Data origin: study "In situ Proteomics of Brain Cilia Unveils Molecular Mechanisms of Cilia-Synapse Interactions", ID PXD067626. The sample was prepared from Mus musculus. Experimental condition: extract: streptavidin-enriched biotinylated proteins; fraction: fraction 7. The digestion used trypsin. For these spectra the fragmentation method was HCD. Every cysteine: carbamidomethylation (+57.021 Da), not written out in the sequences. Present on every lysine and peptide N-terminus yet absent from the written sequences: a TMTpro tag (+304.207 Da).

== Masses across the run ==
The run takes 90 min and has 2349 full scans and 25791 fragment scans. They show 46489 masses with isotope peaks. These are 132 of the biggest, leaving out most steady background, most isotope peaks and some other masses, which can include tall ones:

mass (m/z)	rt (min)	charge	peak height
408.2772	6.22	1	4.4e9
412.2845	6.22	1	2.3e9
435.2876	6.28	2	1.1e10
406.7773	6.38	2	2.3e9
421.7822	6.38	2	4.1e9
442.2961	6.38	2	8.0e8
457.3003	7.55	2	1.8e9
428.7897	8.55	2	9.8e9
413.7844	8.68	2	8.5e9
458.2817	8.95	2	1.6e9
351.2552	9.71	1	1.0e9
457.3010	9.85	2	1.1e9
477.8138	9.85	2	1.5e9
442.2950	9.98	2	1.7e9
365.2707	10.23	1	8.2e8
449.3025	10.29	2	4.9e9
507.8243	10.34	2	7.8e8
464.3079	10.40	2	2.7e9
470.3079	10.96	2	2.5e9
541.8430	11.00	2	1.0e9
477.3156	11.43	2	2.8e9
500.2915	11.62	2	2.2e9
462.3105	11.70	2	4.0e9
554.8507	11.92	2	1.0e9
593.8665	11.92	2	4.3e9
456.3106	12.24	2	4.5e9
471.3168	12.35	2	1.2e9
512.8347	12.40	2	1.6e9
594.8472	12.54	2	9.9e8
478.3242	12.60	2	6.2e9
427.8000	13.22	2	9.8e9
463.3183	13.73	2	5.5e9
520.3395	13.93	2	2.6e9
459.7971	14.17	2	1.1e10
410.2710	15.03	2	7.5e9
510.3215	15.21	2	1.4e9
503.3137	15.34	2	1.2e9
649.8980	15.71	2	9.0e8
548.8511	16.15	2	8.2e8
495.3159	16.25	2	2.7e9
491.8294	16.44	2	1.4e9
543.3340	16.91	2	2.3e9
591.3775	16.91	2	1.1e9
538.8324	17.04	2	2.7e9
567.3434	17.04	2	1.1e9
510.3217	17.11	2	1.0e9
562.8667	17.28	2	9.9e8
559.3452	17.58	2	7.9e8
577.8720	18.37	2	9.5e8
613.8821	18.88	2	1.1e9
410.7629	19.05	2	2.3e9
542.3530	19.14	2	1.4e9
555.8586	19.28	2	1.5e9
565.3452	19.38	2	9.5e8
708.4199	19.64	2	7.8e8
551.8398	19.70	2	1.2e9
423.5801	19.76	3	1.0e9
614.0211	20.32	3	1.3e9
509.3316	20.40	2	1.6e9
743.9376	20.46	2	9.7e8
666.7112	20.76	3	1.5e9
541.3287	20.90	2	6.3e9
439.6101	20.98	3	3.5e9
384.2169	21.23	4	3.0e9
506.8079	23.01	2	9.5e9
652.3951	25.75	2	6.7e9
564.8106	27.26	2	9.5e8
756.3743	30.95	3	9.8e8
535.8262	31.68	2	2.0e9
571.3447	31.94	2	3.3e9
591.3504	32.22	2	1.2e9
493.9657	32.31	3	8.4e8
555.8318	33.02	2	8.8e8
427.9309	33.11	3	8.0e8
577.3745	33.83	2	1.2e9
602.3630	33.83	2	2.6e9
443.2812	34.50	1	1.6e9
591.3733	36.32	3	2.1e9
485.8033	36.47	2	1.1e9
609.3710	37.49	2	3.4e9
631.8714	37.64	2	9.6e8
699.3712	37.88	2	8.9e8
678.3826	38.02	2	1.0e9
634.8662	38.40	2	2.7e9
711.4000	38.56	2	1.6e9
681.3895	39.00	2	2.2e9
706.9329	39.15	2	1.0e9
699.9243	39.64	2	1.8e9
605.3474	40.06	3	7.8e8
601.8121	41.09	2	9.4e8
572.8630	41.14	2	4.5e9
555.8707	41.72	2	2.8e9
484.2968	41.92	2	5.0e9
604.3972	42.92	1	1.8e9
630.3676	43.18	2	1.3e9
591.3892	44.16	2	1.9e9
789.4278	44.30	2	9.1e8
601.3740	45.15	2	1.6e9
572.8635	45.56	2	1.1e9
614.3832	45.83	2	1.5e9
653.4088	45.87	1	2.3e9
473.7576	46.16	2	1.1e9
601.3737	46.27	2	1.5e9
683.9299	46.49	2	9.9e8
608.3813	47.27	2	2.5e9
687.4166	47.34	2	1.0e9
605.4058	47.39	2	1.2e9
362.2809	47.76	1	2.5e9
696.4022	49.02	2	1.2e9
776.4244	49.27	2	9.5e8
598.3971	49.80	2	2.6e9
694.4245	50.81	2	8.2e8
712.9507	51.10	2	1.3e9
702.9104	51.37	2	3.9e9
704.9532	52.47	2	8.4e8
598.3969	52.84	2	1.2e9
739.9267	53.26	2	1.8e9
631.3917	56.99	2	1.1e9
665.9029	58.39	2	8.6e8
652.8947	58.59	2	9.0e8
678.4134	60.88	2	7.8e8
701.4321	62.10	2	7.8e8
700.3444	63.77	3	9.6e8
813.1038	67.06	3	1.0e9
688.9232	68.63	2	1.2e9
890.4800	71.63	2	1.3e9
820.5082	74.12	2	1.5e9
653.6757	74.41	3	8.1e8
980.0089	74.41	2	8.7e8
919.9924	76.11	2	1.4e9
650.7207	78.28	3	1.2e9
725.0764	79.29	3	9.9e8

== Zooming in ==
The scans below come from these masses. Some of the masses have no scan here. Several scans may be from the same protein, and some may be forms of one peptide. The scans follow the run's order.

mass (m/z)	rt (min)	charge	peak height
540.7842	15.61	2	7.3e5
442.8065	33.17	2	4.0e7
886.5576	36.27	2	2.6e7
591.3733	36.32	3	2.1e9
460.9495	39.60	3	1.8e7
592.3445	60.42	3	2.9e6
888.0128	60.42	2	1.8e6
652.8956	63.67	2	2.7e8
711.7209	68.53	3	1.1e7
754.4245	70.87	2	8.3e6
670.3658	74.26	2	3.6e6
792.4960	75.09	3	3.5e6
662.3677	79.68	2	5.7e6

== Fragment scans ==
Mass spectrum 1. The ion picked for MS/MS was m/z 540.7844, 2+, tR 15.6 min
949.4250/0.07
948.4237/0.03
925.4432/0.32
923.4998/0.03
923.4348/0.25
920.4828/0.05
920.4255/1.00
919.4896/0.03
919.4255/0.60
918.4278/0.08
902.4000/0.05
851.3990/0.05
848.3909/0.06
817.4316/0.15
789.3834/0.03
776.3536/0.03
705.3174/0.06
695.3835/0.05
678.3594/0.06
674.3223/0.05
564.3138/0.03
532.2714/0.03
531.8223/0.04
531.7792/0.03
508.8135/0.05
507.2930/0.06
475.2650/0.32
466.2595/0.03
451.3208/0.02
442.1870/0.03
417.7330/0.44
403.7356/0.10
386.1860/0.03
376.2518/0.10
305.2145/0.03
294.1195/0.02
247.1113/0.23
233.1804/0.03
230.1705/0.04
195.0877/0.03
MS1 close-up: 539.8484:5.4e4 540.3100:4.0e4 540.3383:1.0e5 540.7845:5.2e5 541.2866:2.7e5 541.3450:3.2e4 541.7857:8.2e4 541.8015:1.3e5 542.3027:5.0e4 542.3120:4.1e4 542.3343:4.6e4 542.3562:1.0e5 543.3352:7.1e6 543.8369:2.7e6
Peptide call: AMGNRPM
Probability correct: 99%
From: cGMP-dependent 3',5'-cyclic phosphodiesterase (Pde2a, Q922S4)
Peak identities:
- 417.7330: b5^2
- 247.1113: y2
- 817.4316: b5-NH3
- 376.2518: b1
- 705.3174: y6
- 507.2930: b2
- 678.3594: b4
- 532.2714: prec-NH3^2
- 531.7792: prec-H2O^2
- 386.1860: y3-NH3
- 305.2145: intact tag
- 564.3138: b3
- 466.2595: b6^2

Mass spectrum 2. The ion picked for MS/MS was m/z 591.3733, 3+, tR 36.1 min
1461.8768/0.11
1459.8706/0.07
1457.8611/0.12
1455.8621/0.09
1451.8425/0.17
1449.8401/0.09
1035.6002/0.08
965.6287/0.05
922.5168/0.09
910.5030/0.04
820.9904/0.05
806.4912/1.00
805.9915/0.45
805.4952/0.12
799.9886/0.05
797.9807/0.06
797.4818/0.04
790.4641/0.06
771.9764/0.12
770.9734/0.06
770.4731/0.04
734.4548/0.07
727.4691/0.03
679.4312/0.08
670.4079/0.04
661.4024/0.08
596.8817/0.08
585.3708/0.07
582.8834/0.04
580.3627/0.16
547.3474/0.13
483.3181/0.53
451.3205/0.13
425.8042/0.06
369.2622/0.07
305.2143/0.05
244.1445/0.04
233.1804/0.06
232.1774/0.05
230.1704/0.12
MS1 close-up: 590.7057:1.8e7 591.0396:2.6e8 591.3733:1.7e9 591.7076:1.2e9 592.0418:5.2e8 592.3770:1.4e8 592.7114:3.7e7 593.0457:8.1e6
Peptide call: KLDQVEK
Probability correct: 99%
From: ATP synthase peripheral stalk subunit OSCP, mitochondrial (Atp5po, Q9DB20)
Peak identities:
- 483.3181: b3^2
- 580.3627: y2
- 547.3474: b4^2
- 451.3205: y1
- 922.5168: y5
- 679.4312: y3
- 661.4024: b6^2
- 596.8817: b5^2
- 1035.6002: y6
- 369.2622: b1^2
- 585.3708: prec-H2O^3
- 790.4641: y4-NH3
- 425.8042: b2^2
- 965.6287: b3
- 305.2143: intact tag

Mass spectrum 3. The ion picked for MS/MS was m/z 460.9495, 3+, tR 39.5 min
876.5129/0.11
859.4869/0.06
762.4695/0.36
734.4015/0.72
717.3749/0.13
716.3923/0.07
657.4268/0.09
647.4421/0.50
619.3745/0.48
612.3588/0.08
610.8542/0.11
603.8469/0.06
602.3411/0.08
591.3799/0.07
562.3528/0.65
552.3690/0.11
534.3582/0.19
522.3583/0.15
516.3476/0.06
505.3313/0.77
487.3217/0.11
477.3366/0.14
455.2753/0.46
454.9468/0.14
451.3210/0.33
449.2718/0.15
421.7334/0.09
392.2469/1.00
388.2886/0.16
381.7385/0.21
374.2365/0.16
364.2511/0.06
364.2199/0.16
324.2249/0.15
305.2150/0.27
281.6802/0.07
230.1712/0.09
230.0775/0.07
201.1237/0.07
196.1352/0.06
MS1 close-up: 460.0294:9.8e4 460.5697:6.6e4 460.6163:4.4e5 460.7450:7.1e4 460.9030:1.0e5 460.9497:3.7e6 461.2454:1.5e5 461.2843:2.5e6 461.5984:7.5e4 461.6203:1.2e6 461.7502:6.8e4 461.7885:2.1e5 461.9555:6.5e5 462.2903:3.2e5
Peptide call: SLNDIT(-18.01)K
Probability correct: 90%
From: ATP synthase peripheral stalk subunit OSCP, mitochondrial (Atp5po, Q9DB20)
Peak identities:
- 392.2469: b1
- 505.3313: b2
- 734.4015: b4
- 647.4421: y3
- 619.3745: b3
- 455.2753: prec-NH3^3
- 762.4695: y4
- 451.3210: y1
- 305.2150: intact tag
- 381.7385: y4^2
- 534.3582: y2
- 324.2249: y3^2
- 454.9468: prec-H2O^3
- 477.3366: a2
- 717.3749: b4-NH3
- 876.5129: y5
- 487.3217: b2-H2O
- 591.3799: a3
- 230.0775: int. ND
- 716.3923: b4-H2O
- 364.2511: a1
- 516.3476: y2-H2O
- 859.4869: y5-NH3

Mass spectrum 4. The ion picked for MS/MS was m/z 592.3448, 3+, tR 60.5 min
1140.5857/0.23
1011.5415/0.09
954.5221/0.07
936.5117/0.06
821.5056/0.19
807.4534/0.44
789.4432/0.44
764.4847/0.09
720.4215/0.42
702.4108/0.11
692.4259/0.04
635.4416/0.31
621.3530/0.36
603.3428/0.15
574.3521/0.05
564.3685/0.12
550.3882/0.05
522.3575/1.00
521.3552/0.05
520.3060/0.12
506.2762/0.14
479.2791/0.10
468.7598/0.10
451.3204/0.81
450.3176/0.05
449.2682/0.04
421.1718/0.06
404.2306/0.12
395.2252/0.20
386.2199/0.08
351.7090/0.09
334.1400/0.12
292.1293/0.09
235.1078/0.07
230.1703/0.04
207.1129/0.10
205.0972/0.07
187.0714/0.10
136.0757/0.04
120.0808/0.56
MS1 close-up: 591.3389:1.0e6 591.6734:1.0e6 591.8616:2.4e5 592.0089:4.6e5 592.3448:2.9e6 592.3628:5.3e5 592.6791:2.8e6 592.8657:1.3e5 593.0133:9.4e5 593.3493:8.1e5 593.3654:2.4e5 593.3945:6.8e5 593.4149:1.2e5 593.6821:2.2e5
Peptide call: GSATVSFGELAK
Probability correct: 99%
From: Arginine-hydroxylase NDUFAF5, mitochondrial (Ndufaf5, A2APY7)
Peak identities:
- 522.3575: y2
- 451.3204: y1
- 120.0808: imm. F
- 789.4432: b6-H2O
- 807.4534: b6
- 720.4215: b5
- 621.3530: b4
- 635.4416: y3
- 1140.5857: b9
- 821.5056: y5
- 603.3428: b4-H2O
- 520.3060: b3
- 334.1400: int. FGE
- 702.4108: b5-H2O
- 187.0714: int. GE
- 207.1129: int. SF-CO
- 292.1293: int. SFG
- 1011.5415: b8
- 764.4847: y4
- 235.1078: int. SF
- 205.0972: int. FG
- 954.5221: b7
- 421.1718: int. SFGE
- 936.5117: b7-H2O
- 449.2682: b2
- 692.4259: a5

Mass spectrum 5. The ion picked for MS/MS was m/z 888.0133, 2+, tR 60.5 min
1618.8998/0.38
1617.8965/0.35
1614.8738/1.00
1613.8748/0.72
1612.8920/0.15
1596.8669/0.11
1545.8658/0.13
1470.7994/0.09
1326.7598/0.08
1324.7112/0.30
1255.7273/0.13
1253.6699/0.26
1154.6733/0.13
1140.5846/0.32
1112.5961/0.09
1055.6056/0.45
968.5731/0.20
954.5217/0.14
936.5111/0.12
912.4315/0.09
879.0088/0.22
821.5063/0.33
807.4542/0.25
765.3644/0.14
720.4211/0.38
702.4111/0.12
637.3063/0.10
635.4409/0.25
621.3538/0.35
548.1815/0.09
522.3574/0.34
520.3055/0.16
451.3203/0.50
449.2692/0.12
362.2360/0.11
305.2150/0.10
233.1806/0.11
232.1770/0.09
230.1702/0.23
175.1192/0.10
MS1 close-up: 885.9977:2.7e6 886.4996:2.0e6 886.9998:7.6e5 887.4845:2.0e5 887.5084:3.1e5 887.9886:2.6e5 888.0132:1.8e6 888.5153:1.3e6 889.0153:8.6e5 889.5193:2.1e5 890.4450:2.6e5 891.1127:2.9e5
Same neutral mass as scan 4, at another charge and at about the same time. Shared peaks include scan 4's b5, b6, b7, b9, y1, y2, y3 and y5.
Peptide call: GSATVSFGELAK
Probability correct: 99%
From: Arginine-hydroxylase NDUFAF5, mitochondrial (Ndufaf5, A2APY7)
Peak identities:
- 451.3203: y1
- 1055.6056: y7
- 720.4211: b5
- 621.3538: b4
- 522.3574: y2
- 821.5063: y5
- 1140.5846: b9
- 1324.7112: b11
- 1253.6699: b10
- 807.4542: b6
- 635.4409: y3
- 879.0088: prec-H2O^2
- 968.5731: y6
- 520.3055: b3
- 954.5217: b7
- 1255.7273: y9
- 1154.6733: y8
- 449.2692: b2
- 702.4111: b5-H2O
- 936.5111: b7-H2O
- 362.2360: b1
- 305.2150: intact tag
- 1112.5961: a9
- 1326.7598: y10

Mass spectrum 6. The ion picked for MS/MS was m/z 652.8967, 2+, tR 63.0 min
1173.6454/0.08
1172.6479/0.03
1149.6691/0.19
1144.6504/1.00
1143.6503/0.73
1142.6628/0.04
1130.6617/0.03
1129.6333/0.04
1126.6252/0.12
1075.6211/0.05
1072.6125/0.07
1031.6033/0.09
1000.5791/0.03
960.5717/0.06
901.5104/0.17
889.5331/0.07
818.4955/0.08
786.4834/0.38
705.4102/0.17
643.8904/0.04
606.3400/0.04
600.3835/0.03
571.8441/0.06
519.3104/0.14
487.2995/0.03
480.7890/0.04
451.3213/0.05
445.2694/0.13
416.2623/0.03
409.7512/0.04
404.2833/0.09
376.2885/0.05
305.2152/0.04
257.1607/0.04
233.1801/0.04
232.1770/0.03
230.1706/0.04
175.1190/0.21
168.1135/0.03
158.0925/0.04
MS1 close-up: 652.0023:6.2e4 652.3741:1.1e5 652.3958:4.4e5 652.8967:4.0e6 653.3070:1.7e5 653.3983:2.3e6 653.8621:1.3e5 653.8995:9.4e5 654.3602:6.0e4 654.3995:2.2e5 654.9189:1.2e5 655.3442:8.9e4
Peptide call: VDSVIAAAVR
Probability correct: 99%
From: RNA polymerase II-associated protein 1 (Rpap1, Q80TE0)
Peak identities:
- 786.4834: y8
- 175.1190: y1
- 705.4102: b4
- 901.5104: y9
- 519.3104: b2
- 404.2833: b1
- 1031.6033: b8
- 818.4955: b5
- 889.5331: b6
- 960.5717: b7
- 376.2885: a1
- 257.1607: y2-NH3
- 643.8904: prec-H2O^2
- 606.3400: b3
- 158.0925: y1-NH3
- 305.2152: intact tag
- 416.2623: y4
- 600.3835: y6
- 487.2995: y5

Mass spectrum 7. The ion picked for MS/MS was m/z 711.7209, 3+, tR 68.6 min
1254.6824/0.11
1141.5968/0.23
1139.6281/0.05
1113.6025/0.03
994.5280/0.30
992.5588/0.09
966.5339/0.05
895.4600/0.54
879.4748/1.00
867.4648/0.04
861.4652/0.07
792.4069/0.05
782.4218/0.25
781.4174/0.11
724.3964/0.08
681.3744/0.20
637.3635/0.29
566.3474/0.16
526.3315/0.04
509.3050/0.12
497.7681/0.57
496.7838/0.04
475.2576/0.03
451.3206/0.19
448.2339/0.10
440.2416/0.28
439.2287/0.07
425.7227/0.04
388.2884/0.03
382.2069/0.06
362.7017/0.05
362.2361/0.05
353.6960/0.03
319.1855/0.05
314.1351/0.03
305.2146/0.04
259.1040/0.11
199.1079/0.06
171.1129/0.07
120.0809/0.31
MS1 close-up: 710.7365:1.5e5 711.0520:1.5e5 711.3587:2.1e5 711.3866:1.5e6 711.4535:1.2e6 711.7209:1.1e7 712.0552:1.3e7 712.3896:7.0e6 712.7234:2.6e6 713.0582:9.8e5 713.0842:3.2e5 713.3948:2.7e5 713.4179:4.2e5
Peptide call: GFQSGNVFLPTDDK
Probability correct: 99%
From: aldose reductase (Akr1b10, Q8BIV6)
Peak identities:
- 879.4748: y5
- 895.4600: b6
- 120.0809: imm. F
- 994.5280: b7
- 637.3635: b3
- 440.2416: y5^2
- 782.4218: y4
- 1141.5968: b8
- 681.3744: y3
- 451.3206: y1
- 566.3474: y2
- 509.3050: b2
- 259.1040: int. SGN
- 781.4174: b5
- 1254.6824: b9
- 992.5588: y6
- 724.3964: b4
- 171.1129: int. PT-CO
- 861.4652: y5-H2O
- 199.1079: int. PT
- 966.5339: a7
- 362.2361: b1
- 1139.6281: y7
- 496.7838: y6^2
- 305.2146: intact tag
- 867.4648: a6
- 1113.6025: a8
- 314.1351: int. PTD

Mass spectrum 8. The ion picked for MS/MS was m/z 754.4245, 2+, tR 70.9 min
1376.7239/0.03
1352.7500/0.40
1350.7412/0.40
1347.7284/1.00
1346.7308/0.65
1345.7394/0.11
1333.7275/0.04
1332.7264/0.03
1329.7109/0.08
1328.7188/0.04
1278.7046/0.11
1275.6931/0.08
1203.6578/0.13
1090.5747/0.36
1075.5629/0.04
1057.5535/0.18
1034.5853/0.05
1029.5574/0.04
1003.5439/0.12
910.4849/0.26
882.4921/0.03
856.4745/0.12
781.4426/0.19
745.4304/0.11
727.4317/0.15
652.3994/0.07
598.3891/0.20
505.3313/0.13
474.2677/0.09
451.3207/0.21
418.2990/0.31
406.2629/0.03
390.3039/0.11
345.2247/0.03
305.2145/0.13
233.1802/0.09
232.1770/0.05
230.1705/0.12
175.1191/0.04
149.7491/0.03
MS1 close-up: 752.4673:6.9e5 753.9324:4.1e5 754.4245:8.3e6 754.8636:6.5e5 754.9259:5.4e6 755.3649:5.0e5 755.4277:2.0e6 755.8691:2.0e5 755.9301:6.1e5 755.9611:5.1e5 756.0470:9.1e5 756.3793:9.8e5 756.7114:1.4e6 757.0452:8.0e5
Peptide call: TWLLTDEGLR
Probability correct: 90%
From: RNA polymerase II-associated protein 1 (Rpap1, Q80TE0)
Peak identities:
- 305.2145: intact tag
- 474.2677: y4
- 1034.5853: b6
- 175.1191: y1
- 1333.7275: b9
- 345.2247: y3
- 406.2629: b1

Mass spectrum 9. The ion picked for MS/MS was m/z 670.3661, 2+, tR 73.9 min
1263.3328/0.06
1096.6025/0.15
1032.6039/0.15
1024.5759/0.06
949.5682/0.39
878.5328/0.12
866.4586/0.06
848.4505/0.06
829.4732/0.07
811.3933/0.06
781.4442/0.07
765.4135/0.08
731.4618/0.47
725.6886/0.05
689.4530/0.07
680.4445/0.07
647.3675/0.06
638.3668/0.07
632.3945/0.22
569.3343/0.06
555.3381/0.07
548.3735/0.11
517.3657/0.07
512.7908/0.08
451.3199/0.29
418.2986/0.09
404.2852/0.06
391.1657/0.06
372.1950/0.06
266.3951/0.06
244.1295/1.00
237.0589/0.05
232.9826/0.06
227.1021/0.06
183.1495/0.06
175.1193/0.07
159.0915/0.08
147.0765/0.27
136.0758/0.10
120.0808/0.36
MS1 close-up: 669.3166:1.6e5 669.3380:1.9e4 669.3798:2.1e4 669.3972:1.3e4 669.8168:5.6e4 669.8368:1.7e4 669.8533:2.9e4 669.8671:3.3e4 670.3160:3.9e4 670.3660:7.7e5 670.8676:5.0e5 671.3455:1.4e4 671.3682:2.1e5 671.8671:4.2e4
Peptide call: VIDVFAM(+15.99)PQ
Probability correct: 99%
From: 26S proteasome non-ATPase regulatory subunit 14 (Psmd14, O35593)
Peak identities:
- 244.1295: y2
- 731.4618: b4
- 949.5682: b6
- 120.0808: imm. F
- 147.0765: y1
- 632.3945: b3
- 1096.6025: b7
- 1032.6039: b7-CH4SO
- 878.5328: b5
- 517.3657: b2
- 638.3668: prec-CH4SO^2
- 391.1657: y3
- 227.1021: y2-NH3
- 404.2852: b1

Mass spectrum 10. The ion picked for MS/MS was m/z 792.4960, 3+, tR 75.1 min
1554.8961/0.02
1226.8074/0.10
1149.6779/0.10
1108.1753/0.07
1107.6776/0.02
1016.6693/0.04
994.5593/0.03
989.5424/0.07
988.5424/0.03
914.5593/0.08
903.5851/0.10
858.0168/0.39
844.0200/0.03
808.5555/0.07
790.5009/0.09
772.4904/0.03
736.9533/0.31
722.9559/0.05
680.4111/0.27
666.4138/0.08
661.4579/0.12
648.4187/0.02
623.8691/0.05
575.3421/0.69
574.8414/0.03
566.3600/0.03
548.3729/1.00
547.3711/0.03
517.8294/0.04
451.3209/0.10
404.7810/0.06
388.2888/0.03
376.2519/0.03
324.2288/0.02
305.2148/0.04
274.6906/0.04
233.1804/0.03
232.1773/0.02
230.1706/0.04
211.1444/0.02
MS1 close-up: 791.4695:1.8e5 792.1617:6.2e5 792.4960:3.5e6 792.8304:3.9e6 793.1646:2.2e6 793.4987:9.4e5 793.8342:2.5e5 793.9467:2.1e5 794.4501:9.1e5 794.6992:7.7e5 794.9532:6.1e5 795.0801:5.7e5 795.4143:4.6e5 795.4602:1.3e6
Peptide call: AKPEDPLLLEIPK
Probability correct: 99%
From: aldose reductase (Akr1b10, Q8BIV6)
Peak identities:
- 548.3729: y2
- 575.3421: b5^2
- 858.0168: b10^2
- 736.9533: b8^2
- 680.4111: b7^2
- 661.4579: y3
- 903.5851: y5
- 1149.6779: b5
- 1226.8074: y8
- 451.3209: y1
- 790.5009: y4
- 914.5593: b11^2
- 808.5555: b2
- 404.7810: b2^2
- 623.8691: b6^2
- 305.2148: intact tag
- 517.8294: b4^2
- 274.6906: y2^2
- 1016.6693: y6
- 376.2519: b1
- 566.3600: int. PLLLE
- 772.4904: y4-H2O
- 211.1444: int. PL
- 324.2288: int. PLL

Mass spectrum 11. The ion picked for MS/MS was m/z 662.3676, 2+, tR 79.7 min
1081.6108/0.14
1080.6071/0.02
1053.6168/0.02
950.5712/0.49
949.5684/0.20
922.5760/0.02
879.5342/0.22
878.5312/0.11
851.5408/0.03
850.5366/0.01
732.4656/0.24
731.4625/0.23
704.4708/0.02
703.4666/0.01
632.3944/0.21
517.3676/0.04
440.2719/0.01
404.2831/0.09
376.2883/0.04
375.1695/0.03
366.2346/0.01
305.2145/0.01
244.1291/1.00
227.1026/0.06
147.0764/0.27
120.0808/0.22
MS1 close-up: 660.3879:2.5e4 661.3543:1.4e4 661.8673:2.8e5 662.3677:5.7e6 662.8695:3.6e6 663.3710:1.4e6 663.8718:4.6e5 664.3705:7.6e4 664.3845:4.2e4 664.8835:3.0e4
Compared with scan 9, the neutral mass is about 16.00 Da lighter. The peaks in common include that scan's b1, b2, b3, b4, b5, b6, y1 and y2. Shifted by that mass: that scan's b7 to 1080.6071, y3 to 375.1695.
Peptide call: VIDVFAMPQ
Probability correct: 99%
From: 26S proteasome non-ATPase regulatory subunit 14 (Psmd14, O35593)
Peak identities:
- 244.1291: y2
- 147.0764: y1
- 731.4625: b4
- 120.0808: imm. F
- 632.3944: b3
- 949.5684: b6
- 878.5312: b5
- 404.2831: b1
- 227.1026: y2-NH3
- 517.3676: b2
- 376.2883: a1
- 375.1695: y3
- 1080.6071: b7
- 850.5366: a5
- 305.2145: intact tag
- 703.4666: a4

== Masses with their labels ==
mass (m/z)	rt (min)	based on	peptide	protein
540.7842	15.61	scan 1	AMGNRPM	Pde2a
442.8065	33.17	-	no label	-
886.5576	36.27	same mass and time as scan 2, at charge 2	KLDQVEK	Atp5po
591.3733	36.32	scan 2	KLDQVEK	Atp5po
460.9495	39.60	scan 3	SLNDIT(-18.01)K	Atp5po
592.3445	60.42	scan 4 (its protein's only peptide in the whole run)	GSATVSFGELAK	Ndufaf5 (rests on one peptide)
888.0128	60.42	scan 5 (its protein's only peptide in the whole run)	GSATVSFGELAK	Ndufaf5 (rests on one peptide)
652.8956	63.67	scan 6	VDSVIAAAVR	Rpap1
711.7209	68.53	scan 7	GFQSGNVFLPTDDK	Akr1b10
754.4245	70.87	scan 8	TWLLTDEGLR	Rpap1
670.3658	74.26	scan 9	VIDVFAM(+15.99)PQ	Psmd14
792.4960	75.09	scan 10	AKPEDPLLLEIPK	Akr1b10
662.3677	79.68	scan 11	VIDVFAMPQ	Psmd14

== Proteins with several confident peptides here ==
- Scans 2 and 3: 2 peptides of ATP synthase peripheral stalk subunit OSCP, mitochondrial (Atp5po, Q9DB20). These scans cover residues 54-60 and 91-97 of its 213 residues.
- Scans 6 and 8: 2 peptides of RNA polymerase II-associated protein 1 (Rpap1, Q80TE0). These scans cover residues 471-480 and 1354-1363 of its 1409 residues.
- Scans 7 and 10: 2 peptides of aldose reductase (Akr1b10, Q8BIV6). These scans cover residues 115-128 and 221-233 of its 316 residues.